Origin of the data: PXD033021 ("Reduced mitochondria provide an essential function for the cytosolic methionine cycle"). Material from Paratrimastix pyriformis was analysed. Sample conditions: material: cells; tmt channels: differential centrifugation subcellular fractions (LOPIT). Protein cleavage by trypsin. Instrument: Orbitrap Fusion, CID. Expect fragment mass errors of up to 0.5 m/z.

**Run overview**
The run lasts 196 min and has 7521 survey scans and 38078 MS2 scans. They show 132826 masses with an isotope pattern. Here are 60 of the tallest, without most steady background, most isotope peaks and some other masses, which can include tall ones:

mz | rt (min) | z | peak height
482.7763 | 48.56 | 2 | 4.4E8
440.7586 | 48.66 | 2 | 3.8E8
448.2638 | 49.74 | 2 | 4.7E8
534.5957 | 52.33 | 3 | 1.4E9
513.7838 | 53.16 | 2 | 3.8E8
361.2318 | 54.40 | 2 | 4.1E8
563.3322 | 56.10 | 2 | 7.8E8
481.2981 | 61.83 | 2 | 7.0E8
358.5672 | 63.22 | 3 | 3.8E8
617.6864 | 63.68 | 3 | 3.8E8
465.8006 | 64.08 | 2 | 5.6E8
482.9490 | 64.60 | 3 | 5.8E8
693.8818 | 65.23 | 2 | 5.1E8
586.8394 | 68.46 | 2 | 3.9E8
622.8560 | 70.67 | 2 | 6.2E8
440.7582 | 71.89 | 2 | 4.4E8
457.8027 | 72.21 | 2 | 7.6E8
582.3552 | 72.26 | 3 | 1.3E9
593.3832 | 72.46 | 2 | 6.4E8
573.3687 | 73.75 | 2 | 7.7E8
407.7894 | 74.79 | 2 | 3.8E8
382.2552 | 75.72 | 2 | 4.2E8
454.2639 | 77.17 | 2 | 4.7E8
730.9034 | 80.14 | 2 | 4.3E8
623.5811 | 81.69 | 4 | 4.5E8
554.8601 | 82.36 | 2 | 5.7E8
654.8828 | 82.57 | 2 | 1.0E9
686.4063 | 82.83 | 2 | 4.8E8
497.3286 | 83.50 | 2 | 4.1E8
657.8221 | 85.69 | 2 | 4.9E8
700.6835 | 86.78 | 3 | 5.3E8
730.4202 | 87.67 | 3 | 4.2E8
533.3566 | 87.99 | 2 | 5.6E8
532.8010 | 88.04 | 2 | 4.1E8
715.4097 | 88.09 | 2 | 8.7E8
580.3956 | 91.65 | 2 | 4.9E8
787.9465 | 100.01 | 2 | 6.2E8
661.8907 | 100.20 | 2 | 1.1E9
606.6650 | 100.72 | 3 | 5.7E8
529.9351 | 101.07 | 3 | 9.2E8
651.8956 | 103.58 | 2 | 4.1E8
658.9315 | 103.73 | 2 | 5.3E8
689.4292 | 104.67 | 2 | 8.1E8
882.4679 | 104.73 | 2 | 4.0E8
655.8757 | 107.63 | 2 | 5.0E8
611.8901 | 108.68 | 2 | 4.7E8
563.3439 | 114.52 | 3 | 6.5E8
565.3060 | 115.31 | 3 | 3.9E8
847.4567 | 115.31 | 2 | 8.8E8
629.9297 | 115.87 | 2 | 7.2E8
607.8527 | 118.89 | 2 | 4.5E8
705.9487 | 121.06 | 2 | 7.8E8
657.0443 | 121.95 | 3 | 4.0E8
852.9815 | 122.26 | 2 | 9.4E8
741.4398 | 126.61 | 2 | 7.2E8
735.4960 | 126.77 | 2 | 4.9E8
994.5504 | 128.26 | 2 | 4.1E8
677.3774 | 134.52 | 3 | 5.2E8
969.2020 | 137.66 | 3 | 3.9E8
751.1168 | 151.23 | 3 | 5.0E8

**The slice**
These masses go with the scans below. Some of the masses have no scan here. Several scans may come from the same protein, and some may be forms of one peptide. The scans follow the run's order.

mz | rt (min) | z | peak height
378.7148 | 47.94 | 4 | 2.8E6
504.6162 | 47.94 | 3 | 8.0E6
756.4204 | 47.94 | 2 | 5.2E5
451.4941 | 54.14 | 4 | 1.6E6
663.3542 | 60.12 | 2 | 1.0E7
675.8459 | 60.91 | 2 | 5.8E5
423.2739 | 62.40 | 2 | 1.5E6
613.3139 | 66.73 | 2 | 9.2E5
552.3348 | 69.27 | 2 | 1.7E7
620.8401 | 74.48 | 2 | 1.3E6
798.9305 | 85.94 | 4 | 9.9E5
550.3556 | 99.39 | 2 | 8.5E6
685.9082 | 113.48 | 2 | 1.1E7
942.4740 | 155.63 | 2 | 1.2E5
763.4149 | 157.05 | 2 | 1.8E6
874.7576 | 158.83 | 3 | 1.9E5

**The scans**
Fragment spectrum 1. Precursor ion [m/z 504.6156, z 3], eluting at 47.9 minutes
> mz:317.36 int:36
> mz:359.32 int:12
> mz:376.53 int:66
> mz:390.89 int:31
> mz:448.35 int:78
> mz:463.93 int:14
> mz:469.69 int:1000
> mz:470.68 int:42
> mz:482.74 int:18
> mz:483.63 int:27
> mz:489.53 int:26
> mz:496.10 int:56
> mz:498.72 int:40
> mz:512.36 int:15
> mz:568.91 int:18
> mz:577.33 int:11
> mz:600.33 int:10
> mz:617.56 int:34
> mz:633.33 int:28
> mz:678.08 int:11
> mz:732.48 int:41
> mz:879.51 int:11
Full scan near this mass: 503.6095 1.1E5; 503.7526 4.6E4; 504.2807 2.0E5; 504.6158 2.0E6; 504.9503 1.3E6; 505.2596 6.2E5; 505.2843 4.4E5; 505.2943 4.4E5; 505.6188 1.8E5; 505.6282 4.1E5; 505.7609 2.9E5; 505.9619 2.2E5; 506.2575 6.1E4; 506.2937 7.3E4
Possible identities: {"(tmt)-EHHFDQIK(tmt)": "99%"}
From: Plant auxin-responsive GH3 (PAPYR_1799, A0ABQ8UTE5)
Assignments: y1 at 376.53, y2 at 489.53, y3 at 617.56, y4 at 732.48, y5 at 879.51, b3 at 633.33, b3²⁺ at 317.36, b4²⁺ at 390.89, b5²⁺ at 448.35, precursor-H2O³⁺ at 498.72

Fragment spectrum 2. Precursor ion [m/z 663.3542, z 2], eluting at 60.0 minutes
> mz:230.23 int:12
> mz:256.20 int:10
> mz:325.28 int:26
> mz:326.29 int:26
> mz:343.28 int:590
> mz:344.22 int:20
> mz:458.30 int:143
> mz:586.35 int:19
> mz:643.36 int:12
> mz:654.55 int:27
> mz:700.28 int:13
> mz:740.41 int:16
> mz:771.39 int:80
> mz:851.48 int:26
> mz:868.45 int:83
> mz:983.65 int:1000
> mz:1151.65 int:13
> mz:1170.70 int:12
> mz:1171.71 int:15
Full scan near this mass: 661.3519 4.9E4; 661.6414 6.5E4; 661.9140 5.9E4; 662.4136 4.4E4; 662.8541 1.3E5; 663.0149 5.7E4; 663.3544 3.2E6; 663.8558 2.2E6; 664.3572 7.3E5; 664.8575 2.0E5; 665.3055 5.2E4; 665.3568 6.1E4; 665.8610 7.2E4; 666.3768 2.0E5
Possible identities: {"(tmt)-LDQGGAPDPAR": "99%"}
From: F-box domain-containing protein (PAPYR_3496, A0ABQ8UMQ5)
Assignments: y8 at 740.41, b3 at 586.35, b4 at 643.36, b6 at 771.39, b10 at 1151.65, y3-H2O at 325.28, y3 or b1 at 343.28, y4 or b2 at 458.30, y9 or b7 at 868.45, y10 or b8 at 983.65, precursor-H2O²⁺ at 654.55

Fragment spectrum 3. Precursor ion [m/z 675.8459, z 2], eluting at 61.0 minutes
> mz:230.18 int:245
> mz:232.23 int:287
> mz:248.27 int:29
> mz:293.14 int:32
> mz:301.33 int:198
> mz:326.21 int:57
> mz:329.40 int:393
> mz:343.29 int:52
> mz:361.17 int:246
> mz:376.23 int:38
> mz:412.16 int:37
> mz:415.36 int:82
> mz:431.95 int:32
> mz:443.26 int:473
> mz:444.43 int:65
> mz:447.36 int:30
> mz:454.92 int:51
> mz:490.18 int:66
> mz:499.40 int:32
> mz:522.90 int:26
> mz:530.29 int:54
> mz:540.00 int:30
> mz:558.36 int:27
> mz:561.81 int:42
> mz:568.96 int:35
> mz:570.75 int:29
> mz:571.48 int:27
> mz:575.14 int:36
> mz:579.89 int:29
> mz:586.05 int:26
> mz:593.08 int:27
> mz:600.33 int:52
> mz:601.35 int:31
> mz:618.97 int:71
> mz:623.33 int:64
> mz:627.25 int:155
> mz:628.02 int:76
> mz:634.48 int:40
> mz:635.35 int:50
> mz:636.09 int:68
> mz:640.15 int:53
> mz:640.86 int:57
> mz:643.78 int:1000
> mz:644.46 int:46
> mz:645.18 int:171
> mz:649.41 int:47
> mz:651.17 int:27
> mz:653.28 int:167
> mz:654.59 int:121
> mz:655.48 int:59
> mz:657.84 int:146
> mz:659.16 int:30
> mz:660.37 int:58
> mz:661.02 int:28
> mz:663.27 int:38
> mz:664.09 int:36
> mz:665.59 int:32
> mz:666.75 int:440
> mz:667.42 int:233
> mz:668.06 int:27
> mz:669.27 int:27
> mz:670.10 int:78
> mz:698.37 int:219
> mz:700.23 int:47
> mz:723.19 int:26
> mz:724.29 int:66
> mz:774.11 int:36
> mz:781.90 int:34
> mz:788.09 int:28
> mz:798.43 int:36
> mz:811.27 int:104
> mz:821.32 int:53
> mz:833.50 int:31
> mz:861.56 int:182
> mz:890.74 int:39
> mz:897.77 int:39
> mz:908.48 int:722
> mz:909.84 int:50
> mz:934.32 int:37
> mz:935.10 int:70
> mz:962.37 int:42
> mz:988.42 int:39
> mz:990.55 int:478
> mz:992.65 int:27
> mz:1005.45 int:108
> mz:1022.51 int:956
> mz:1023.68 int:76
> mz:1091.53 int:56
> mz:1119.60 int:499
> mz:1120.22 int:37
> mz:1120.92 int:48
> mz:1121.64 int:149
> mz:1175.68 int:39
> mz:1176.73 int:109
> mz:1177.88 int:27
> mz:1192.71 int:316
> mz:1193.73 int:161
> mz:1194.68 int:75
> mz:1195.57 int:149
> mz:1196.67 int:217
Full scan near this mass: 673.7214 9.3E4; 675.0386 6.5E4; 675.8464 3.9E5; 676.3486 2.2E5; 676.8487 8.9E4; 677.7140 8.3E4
Possible identities: {"(tmt)-VNPSAYEEGR": "99%"}
From: TatD-related DNase (PAPYR_7304, A0ABQ8UGM0)
Assignments: y2 at 232.23, y3 at 361.17, y4 at 490.18, y5 at 653.28, y6 at 724.29, y7 at 811.27, y8 at 908.48, y9 at 1022.51, b1 at 329.40, b2 at 443.26, b4 at 627.25, b5 at 698.37, b6 at 861.56, b7 at 990.55, b8 at 1119.60, b9 at 1176.73, y3-H2O at 343.29, y5-H2O at 635.35, y9-NH3 at 1005.45, a1 at 301.33, a2 at 415.36, precursor-H2O²⁺ at 666.75, b2+i at 444.43, y9+i at 1023.68, b9+i at 1177.88

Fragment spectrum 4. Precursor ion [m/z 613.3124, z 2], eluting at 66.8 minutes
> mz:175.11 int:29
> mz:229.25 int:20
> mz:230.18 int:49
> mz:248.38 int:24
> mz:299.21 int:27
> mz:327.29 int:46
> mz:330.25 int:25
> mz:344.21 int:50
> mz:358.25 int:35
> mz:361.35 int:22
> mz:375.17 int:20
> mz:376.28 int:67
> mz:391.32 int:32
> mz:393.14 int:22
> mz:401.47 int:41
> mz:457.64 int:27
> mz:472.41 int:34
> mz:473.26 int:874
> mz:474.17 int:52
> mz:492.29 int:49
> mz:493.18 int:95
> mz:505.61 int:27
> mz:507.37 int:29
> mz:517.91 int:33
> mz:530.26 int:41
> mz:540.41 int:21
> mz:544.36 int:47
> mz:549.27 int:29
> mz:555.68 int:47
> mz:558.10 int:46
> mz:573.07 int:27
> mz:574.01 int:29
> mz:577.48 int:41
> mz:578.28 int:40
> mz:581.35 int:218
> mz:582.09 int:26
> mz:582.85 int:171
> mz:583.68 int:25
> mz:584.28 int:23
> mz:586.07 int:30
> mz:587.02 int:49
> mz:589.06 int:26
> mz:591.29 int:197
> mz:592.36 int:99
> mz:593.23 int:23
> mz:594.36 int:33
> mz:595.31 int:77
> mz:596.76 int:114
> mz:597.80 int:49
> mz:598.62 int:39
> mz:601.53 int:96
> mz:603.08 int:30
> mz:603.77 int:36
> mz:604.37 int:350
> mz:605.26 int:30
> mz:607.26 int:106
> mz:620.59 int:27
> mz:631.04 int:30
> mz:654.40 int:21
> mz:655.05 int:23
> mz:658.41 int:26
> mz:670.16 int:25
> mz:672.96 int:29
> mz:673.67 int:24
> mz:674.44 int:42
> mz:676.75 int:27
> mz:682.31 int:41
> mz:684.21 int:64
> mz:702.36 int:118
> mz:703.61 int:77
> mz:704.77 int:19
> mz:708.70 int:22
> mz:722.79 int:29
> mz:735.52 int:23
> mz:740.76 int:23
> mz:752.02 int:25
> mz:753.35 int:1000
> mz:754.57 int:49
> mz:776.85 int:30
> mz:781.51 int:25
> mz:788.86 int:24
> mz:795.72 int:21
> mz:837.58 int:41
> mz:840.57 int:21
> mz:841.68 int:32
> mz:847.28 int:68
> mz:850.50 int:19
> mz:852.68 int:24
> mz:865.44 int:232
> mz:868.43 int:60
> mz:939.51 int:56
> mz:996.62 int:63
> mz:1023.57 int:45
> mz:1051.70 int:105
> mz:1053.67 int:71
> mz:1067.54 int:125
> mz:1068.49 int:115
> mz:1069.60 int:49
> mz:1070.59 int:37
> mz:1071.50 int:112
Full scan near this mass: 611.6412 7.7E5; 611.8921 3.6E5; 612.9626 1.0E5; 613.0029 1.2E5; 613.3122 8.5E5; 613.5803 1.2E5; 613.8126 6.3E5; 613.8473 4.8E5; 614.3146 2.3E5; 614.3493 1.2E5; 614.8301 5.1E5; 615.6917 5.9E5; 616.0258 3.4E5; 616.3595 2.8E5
Possible identities: {"(tmt)-GADAGTYWR": "99%"}
From: Uncharacterized protein (PAPYR_10876, A0ABQ8UC81)
Assignments: y1 at 175.11, y2 at 361.35, y5 at 682.31, y6 at 753.35, y7 at 868.43, y8 at 939.51, b2 at 358.25, b3 at 473.26, b4 at 544.36, b5 at 601.53, b6 at 702.36, b7 at 865.44, b8 at 1051.70, y2-NH3 at 344.21, y4-H2O at 607.26, y7-H2O at 850.50, a2 at 330.25, precursor-H2O²⁺ at 604.37, b3+i at 474.17

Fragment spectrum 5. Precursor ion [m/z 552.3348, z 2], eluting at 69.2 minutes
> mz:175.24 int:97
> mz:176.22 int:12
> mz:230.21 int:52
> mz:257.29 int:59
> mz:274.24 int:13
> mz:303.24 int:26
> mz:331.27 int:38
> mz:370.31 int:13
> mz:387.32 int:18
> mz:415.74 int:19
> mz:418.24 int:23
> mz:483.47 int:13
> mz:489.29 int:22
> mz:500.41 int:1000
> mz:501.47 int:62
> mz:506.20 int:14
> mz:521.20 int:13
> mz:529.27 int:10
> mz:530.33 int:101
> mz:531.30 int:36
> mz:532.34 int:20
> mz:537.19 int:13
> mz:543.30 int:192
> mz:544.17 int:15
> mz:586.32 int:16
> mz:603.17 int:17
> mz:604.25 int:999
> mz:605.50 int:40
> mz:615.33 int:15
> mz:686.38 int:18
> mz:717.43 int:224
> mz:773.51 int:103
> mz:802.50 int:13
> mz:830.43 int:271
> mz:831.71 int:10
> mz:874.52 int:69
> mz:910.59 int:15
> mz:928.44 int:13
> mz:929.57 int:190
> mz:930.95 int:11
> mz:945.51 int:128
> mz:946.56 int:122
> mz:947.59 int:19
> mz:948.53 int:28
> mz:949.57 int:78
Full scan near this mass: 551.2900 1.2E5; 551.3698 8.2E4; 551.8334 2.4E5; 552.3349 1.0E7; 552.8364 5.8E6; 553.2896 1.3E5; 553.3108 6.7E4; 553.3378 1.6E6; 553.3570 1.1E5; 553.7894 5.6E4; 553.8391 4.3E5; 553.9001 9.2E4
Possible identities: {"(tmt)-TSADIIVR": "99%"}
From: Plant auxin-responsive GH3 (PAPYR_1799, A0ABQ8UTE5)
Assignments: y1 at 175.24, y2 at 274.24, y3 at 387.32, y4 at 500.41, y7 at 773.51, b1 at 331.27, b2 at 418.24, b3 at 489.29, b4 at 604.25, b5 at 717.43, b6 at 830.43, b7 at 929.57, y2-NH3 at 257.29, a1 at 303.24, precursor-H2O²⁺ at 543.30, y4+i at 501.47

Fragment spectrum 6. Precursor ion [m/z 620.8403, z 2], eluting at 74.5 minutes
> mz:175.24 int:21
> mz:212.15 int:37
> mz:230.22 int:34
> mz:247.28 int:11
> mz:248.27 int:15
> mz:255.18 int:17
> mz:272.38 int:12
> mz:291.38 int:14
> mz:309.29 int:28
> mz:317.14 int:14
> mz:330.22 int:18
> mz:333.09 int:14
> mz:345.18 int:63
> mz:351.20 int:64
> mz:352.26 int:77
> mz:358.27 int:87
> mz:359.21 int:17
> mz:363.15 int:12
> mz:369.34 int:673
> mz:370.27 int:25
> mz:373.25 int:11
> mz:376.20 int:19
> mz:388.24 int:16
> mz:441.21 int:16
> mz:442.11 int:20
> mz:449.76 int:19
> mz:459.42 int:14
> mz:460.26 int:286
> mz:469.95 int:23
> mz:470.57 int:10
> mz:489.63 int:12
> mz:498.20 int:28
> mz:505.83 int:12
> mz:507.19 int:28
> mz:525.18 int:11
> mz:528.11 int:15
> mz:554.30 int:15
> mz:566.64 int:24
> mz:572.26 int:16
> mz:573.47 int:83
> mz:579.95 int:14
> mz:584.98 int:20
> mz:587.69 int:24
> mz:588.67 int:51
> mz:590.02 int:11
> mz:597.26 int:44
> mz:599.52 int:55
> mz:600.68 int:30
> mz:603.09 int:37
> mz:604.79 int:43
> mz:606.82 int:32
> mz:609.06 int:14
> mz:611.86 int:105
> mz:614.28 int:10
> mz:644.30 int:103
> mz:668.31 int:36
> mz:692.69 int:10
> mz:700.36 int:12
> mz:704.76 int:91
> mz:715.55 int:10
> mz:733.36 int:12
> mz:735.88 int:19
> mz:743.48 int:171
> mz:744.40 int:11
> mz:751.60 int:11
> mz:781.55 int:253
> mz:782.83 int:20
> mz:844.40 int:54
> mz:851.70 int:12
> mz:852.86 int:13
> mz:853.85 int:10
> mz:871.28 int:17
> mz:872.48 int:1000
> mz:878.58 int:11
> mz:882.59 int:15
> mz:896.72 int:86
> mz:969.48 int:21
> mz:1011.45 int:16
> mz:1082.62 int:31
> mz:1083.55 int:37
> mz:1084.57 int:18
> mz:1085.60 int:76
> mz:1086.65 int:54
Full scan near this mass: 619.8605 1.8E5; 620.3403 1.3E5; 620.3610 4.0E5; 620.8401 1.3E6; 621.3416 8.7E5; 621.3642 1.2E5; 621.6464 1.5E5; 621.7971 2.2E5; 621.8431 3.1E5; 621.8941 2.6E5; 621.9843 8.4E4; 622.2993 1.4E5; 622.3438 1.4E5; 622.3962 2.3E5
Possible identities: {"(tmt)-DDLAVEPPR": "99%"}
From: F-box domain-containing protein (PAPYR_3496, A0ABQ8UMQ5)
Assignments: y1 at 175.24, y3 at 369.34, y4 at 498.20, y5 at 597.26, y6 at 668.31, y7 at 781.55, y8 at 896.72, b1 at 345.18, b2 at 460.26, b3 at 573.47, b4 at 644.30, b5 at 743.48, b6 at 872.48, b7 at 969.48, y3-H2O at 351.20, y3-NH3 at 352.26, b2-H2O at 442.11, a6 at 844.40, precursor-H2O²⁺ at 611.86, y3+i at 370.27, b5+i at 744.40

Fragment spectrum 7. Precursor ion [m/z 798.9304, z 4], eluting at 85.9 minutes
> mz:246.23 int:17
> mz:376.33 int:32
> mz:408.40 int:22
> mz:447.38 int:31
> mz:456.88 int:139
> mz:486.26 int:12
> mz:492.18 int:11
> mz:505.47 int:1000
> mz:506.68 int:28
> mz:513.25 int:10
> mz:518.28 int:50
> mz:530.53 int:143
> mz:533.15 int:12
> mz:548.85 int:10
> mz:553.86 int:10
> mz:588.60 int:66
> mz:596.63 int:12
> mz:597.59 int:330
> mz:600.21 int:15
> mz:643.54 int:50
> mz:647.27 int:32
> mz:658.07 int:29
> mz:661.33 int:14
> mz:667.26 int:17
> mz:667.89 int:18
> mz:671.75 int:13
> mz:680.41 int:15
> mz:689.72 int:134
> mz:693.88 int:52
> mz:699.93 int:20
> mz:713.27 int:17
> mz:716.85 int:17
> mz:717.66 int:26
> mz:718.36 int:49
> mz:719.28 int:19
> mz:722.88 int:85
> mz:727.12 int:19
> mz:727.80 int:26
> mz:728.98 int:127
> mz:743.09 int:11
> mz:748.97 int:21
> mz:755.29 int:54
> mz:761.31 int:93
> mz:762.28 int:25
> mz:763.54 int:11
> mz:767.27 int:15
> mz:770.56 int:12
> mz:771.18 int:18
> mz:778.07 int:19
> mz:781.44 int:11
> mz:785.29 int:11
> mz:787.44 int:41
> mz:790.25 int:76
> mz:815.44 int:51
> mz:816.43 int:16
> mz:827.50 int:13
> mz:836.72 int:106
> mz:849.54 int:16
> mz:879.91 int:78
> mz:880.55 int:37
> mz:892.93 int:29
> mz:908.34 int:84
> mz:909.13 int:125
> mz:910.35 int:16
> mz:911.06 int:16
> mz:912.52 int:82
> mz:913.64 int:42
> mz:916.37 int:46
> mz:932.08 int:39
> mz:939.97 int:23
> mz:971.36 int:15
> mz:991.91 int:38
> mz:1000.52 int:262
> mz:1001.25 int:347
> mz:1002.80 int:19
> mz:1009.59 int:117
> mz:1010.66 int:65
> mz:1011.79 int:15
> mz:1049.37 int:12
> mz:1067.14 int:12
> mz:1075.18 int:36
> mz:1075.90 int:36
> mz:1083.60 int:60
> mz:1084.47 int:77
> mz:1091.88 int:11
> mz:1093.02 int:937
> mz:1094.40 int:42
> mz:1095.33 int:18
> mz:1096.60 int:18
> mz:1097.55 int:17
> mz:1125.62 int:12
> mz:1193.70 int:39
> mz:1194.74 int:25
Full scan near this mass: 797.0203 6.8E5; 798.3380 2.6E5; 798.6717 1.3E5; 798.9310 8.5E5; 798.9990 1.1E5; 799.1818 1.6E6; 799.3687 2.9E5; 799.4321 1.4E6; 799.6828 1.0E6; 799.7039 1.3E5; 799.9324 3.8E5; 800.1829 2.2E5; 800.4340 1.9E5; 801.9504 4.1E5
Possible identities: {"(tmt)-AAGAAMK(tmt)PEPASMSGPSPSPPPAEAAK(tmt)": "99%"}
From: Plant auxin-responsive GH3 (PAPYR_1799, A0ABQ8UTE5)
Assignments: y1 at 376.33, y2 at 447.38, y3 at 518.28, y4 at 647.27, y6 at 815.44, y6²⁺ at 408.40, y7 at 912.52, y7²⁺ at 456.88, y8 at 1009.59, y8²⁺ at 505.47, y10 at 1193.70, y10²⁺ at 597.59, y12²⁺ at 689.72, y14²⁺ at 761.31, b7²⁺ at 530.53, b9²⁺ at 643.54, b13²⁺ at 836.72, b14²⁺ at 879.91, b15²⁺ at 908.34, b17²⁺ at 1000.52, b19²⁺ at 1093.02, y6+i at 816.43, y7+i at 913.64, y8+i at 1010.66, y10+i at 1194.74

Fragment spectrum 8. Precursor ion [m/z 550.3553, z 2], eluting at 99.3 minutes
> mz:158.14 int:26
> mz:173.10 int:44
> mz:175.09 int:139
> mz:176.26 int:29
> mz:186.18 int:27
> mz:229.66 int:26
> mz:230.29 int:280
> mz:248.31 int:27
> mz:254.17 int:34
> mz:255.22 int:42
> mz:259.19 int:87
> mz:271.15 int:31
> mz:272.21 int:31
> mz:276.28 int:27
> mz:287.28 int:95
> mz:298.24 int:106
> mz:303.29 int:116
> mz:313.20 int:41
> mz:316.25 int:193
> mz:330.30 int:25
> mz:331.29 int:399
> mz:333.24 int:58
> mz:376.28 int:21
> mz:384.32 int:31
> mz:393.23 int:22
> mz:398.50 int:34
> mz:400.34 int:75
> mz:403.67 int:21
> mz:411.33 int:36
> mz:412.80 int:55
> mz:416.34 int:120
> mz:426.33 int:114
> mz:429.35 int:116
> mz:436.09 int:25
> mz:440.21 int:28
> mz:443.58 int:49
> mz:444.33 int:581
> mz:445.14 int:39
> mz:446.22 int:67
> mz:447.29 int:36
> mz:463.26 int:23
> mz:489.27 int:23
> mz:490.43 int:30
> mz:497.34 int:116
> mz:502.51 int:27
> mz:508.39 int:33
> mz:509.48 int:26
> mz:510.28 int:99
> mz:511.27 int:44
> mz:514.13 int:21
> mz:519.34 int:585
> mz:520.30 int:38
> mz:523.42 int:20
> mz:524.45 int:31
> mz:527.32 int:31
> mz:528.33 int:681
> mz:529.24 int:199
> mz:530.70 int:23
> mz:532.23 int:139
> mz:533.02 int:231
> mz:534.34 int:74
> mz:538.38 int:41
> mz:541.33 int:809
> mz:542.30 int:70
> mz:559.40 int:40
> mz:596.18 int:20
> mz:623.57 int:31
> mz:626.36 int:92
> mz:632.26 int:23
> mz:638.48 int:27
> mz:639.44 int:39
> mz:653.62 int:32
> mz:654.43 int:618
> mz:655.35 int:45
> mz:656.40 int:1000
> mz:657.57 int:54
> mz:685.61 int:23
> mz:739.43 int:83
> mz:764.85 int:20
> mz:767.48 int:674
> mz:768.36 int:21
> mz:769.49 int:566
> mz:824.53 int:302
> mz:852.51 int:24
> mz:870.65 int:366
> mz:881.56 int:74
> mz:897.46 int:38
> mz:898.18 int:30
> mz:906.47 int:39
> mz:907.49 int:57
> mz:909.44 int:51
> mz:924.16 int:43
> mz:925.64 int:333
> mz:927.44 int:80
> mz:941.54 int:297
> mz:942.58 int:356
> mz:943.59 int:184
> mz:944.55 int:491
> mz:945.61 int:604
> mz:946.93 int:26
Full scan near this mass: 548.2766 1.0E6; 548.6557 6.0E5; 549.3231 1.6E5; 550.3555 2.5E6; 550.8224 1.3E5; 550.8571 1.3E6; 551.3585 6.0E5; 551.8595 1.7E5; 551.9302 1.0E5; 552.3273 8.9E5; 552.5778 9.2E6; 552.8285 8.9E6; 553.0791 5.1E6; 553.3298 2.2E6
Possible identities: {"(tmt)-TLPLLGTR": "99%"}
From: F-box domain-containing protein (PAPYR_3496, A0ABQ8UMQ5)
Assignments: y1 at 175.09, y2 at 276.28, y3 at 333.24, y4 at 446.22, y5 at 559.40, y6 at 656.40, y7 at 769.49, b1 at 331.29, b2 at 444.33, b4 at 654.43, b5 at 767.48, b6 at 824.53, b7 at 925.64, y2-NH3 at 259.19, y3-NH3 at 316.25, y6-H2O at 638.48, b2-H2O at 426.33, b3-H2O at 523.42, b7-H2O at 907.49, a1 at 303.29, a2 at 416.34, b2+i at 445.14, b4+i at 655.35, y6+i at 657.57, b5+i at 768.36

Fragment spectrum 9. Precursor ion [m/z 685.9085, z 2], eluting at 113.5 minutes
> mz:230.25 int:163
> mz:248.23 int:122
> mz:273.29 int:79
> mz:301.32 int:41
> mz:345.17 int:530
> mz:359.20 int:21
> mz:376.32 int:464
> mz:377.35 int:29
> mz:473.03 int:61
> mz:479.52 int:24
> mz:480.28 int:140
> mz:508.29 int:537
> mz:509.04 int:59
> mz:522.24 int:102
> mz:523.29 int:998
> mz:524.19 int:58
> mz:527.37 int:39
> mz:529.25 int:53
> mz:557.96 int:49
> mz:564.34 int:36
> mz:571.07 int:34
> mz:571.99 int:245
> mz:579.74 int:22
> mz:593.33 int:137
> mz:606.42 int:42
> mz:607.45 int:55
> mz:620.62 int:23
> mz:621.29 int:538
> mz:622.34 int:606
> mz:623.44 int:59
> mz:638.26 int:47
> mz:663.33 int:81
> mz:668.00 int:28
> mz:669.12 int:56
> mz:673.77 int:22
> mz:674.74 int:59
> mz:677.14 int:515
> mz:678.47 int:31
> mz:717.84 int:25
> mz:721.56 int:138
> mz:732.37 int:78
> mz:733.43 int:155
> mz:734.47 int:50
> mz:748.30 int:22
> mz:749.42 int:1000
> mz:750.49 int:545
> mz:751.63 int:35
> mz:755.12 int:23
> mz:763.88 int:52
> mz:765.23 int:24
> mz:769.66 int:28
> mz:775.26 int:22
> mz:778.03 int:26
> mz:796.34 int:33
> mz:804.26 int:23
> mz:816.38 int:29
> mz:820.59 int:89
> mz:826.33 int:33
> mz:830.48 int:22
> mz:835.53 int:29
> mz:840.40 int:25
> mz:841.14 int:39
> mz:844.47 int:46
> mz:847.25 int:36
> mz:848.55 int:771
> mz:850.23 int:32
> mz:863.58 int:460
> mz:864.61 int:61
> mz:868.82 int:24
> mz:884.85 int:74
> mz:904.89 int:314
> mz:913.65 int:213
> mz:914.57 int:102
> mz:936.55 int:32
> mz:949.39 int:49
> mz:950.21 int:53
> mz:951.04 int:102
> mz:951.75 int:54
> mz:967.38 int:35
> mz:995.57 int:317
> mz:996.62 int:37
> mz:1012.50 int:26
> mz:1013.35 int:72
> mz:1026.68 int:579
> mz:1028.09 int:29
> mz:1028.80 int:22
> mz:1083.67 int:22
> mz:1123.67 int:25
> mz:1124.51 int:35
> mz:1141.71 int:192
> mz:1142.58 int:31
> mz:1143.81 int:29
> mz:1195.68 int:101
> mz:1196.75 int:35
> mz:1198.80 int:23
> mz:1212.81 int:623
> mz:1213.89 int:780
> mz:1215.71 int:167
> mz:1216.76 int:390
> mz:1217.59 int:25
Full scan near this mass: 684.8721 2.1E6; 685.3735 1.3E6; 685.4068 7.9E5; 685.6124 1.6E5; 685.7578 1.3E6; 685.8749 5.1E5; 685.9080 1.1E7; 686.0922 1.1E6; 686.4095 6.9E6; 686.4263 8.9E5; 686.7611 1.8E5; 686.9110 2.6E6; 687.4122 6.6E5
Possible identities: {"(tmt)-DYLQVFK(tmt)": "99%"}
From: Plant auxin-responsive GH3 (PAPYR_1799, A0ABQ8UTE5)
Assignments: y1 at 376.32, y2 at 523.29, y3 at 622.34, y4 at 750.49, y5 at 863.58, y6 at 1026.68, b1 at 345.17, b2 at 508.29, b3 at 621.29, b4 at 749.42, b5 at 848.55, b6 at 995.57, y4-NH3 at 733.43, b4-NH3 at 732.37, b5-H2O at 830.48, a2 at 480.28, a3 at 593.33, a5 at 820.59, precursor-H2O²⁺ at 677.14, y1+i at 377.35, y2+i at 524.19, y3+i at 623.44, y4-NH3+i at 734.47, y4+i at 751.63, y5+i at 864.61, b6+i at 996.62

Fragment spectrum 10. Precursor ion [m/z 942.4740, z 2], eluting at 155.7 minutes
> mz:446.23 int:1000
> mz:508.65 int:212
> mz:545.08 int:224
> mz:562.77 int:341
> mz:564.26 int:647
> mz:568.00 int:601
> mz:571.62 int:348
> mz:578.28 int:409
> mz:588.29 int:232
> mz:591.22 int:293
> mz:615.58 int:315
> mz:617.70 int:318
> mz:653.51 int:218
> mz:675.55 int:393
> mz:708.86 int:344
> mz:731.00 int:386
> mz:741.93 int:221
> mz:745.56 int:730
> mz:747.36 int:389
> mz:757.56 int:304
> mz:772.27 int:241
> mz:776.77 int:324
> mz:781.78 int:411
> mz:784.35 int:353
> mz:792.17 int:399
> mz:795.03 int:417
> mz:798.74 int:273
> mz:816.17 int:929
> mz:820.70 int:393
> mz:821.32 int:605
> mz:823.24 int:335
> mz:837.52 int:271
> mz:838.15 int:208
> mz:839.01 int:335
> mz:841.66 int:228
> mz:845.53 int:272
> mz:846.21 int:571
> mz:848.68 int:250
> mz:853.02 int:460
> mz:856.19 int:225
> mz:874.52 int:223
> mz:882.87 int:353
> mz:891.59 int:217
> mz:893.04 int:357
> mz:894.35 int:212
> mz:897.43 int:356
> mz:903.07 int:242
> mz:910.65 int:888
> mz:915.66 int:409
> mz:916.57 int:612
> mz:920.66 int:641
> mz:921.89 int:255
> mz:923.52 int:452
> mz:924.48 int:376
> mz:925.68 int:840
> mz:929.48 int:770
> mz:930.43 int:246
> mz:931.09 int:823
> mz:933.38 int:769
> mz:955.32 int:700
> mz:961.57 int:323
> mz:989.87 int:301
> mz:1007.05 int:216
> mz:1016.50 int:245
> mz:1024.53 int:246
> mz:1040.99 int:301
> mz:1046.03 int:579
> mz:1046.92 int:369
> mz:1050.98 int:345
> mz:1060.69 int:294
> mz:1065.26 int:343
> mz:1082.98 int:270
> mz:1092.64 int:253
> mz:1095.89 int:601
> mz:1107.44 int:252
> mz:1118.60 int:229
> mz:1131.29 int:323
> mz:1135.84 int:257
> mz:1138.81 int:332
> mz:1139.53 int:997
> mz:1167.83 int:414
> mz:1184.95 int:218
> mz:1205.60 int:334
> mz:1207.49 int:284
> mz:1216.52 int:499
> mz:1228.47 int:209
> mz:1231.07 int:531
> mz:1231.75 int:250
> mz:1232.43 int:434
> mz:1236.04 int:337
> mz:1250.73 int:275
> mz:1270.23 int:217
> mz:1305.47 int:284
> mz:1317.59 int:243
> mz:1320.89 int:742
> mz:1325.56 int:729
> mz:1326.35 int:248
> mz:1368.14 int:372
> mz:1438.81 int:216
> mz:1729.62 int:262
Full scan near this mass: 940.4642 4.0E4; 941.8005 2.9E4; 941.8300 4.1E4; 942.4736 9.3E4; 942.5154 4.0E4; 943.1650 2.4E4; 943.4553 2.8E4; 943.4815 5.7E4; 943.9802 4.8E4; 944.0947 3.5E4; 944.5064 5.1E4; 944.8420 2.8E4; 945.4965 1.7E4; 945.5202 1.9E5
Possible identities: {"(tmt)-TDLWAIYLDMEER": "99%"}
From: Uncharacterized protein (PAPYR_12889, A0ABQ8U154)
Assignments: y4 at 564.26, y7 at 955.32, y9 at 1139.53, y10 at 1325.56, y11 at 1438.81, b2 at 446.23, b6 at 929.48, b7 at 1092.64, b8 at 1205.60, precursor-H2O²⁺ at 933.38, b6+i at 930.43

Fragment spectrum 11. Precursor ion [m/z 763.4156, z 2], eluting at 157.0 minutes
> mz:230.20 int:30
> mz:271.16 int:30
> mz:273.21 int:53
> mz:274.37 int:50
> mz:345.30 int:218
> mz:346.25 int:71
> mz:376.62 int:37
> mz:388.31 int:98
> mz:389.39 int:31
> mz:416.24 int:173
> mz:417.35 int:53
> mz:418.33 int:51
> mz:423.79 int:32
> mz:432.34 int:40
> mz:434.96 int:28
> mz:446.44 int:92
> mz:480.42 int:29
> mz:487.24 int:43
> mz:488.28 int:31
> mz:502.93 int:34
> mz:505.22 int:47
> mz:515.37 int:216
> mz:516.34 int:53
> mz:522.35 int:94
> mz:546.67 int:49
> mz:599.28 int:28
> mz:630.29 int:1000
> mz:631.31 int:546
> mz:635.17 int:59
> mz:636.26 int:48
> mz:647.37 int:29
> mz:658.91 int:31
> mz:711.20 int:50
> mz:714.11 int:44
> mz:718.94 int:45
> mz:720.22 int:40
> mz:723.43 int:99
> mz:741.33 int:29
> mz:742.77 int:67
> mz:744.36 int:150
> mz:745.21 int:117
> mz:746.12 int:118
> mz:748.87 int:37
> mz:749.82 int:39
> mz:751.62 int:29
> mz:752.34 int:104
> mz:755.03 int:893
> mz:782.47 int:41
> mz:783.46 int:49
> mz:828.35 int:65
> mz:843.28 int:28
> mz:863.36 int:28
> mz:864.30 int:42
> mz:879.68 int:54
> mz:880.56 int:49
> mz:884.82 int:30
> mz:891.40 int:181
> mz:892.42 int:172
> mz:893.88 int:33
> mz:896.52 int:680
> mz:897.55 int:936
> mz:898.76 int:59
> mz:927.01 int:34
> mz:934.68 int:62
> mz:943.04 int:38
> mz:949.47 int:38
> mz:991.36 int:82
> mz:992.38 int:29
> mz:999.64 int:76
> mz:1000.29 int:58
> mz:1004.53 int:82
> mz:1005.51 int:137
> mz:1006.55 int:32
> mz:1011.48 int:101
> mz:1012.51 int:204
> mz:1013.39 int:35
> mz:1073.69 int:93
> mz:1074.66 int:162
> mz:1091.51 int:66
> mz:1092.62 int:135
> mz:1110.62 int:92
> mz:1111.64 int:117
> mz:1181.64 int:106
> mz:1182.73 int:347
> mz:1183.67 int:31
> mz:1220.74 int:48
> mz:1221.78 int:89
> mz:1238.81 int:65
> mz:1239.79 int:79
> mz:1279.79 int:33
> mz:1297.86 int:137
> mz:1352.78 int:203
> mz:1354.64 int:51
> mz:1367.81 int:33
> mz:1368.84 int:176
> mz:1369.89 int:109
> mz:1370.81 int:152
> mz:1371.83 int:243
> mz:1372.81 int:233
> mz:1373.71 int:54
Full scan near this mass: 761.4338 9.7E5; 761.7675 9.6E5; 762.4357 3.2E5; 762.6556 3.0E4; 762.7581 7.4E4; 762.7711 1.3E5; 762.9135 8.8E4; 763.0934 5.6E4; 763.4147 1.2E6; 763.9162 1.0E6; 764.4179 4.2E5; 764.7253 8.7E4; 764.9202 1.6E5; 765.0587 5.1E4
Possible identities: {"(tmt)-DAVDNFLSFLR": "99%"}
From: F-box domain-containing protein (PAPYR_3496, A0ABQ8UMQ5)
Assignments: y4 at 522.35, y6 at 782.47, y7 at 896.52, y8 at 1011.48, y9 at 1110.62, y10 at 1181.64, b1 at 345.30, b2 at 416.24, b3 at 515.37, b4 at 630.29, b5 at 744.36, b6 at 891.40, b7 at 1004.53, b8 at 1091.51, y2-NH3 at 271.16, y9-H2O at 1092.62, a2 at 388.31, a3 at 487.24, b3+i at 516.34, b4+i at 631.31

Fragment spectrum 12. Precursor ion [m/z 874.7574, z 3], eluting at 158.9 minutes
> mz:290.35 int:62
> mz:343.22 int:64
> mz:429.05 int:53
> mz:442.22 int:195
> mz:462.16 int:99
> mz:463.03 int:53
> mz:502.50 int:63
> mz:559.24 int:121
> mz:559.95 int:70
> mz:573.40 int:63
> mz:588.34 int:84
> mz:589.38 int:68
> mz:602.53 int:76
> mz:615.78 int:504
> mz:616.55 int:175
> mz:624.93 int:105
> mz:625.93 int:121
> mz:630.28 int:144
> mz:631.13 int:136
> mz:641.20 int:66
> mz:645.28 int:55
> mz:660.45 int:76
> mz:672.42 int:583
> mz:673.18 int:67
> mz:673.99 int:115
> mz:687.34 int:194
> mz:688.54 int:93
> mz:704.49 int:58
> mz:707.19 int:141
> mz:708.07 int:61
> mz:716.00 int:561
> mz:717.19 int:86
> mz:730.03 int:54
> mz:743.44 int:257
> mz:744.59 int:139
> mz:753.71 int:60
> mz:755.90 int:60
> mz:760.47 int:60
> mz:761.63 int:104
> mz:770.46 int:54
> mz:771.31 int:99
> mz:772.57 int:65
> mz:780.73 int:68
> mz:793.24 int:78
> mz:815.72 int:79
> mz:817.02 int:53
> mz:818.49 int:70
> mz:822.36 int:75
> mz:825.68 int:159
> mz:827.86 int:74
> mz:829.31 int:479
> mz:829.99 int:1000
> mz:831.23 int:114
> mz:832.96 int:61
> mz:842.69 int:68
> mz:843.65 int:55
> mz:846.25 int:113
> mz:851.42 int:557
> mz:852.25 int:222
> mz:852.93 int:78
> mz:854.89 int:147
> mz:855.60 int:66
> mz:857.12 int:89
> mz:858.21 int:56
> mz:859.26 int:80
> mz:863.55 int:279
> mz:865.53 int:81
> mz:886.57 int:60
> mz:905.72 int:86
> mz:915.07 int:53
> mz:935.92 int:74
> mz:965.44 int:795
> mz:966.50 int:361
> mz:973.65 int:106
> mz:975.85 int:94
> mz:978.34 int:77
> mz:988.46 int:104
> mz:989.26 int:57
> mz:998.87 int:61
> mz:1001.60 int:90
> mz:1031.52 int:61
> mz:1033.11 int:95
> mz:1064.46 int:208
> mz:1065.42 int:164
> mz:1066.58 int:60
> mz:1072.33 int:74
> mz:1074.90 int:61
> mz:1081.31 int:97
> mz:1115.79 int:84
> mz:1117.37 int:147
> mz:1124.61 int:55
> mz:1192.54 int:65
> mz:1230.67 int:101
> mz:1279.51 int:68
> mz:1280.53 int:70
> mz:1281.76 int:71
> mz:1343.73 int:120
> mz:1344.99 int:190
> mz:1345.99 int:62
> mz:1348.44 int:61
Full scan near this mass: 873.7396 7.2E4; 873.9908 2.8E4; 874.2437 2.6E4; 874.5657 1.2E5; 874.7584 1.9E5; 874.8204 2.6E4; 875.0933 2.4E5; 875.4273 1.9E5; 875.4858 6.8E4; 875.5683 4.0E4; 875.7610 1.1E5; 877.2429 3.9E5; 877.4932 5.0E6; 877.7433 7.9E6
Possible identities: {"(tmt)-EASAVWDELLSQVNPEYGDDR": "99%"}
From: Plant auxin-responsive GH3 (PAPYR_1799, A0ABQ8UTE5)
Assignments: y4 at 462.16, y7 at 851.42, y8 at 965.44, y9 at 1064.46, y10 at 1192.54, y11 at 1279.51, b4 at 588.34, b5 at 687.34, b7 at 988.46, b9 at 1230.67, b9²⁺ at 615.78, b10 at 1343.73, b10²⁺ at 672.42, b11²⁺ at 716.00, b13²⁺ at 829.31, b14²⁺ at 886.57, b17²⁺ at 1081.31, y7+i at 852.25, y8+i at 966.50, b7+i at 989.26, y9+i at 1065.42

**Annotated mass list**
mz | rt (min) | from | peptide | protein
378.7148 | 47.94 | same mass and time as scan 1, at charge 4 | (tmt)-EHHFDQIK(tmt) | Plant auxin-responsive GH3 (A0ABQ8UTE5)
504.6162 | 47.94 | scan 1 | (tmt)-EHHFDQIK(tmt) | Plant auxin-responsive GH3 (A0ABQ8UTE5)
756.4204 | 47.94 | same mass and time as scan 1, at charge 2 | (tmt)-EHHFDQIK(tmt) | Plant auxin-responsive GH3 (A0ABQ8UTE5)
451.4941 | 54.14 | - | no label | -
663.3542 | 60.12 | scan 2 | (tmt)-LDQGGAPDPAR | F-box domain-containing protein (A0ABQ8UMQ5)
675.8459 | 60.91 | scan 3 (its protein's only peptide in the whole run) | (tmt)-VNPSAYEEGR | TatD-related DNase (A0ABQ8UGM0) (rests on one peptide)
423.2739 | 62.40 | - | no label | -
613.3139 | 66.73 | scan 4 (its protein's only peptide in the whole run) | (tmt)-GADAGTYWR | Uncharacterized protein (A0ABQ8UC81) (rests on one peptide)
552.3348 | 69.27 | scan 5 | (tmt)-TSADIIVR | Plant auxin-responsive GH3 (A0ABQ8UTE5)
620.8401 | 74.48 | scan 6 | (tmt)-DDLAVEPPR | F-box domain-containing protein (A0ABQ8UMQ5)
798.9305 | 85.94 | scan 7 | (tmt)-AAGAAMK(tmt)PEPASMSGPSPSPPPAEAAK(tmt) | Plant auxin-responsive GH3 (A0ABQ8UTE5)
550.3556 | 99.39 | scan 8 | (tmt)-TLPLLGTR | F-box domain-containing protein (A0ABQ8UMQ5)
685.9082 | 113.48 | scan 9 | (tmt)-DYLQVFK(tmt) | Plant auxin-responsive GH3 (A0ABQ8UTE5)
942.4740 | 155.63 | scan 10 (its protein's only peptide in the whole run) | (tmt)-TDLWAIYLDMEER | Uncharacterized protein (A0ABQ8U154) (rests on one peptide)
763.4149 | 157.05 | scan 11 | (tmt)-DAVDNFLSFLR | F-box domain-containing protein (A0ABQ8UMQ5)
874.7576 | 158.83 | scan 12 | (tmt)-EASAVWDELLSQVNPEYGDDR | Plant auxin-responsive GH3 (A0ABQ8UTE5)

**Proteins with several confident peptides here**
- Scans 1, 5, 7, 9 and 12: 5 peptides of Plant auxin-responsive GH3 (PAPYR_1799, A0ABQ8UTE5). These scans cover residues 67-74, 132-138, 335-342, 522-542 and 600-626 of its 628 residues.
- Scans 2, 6, 8 and 11: 4 peptides of F-box domain-containing protein (PAPYR_3496, A0ABQ8UMQ5). These scans cover residues 205-212, 248-256, 612-622 and 697-707 of its 845 residues.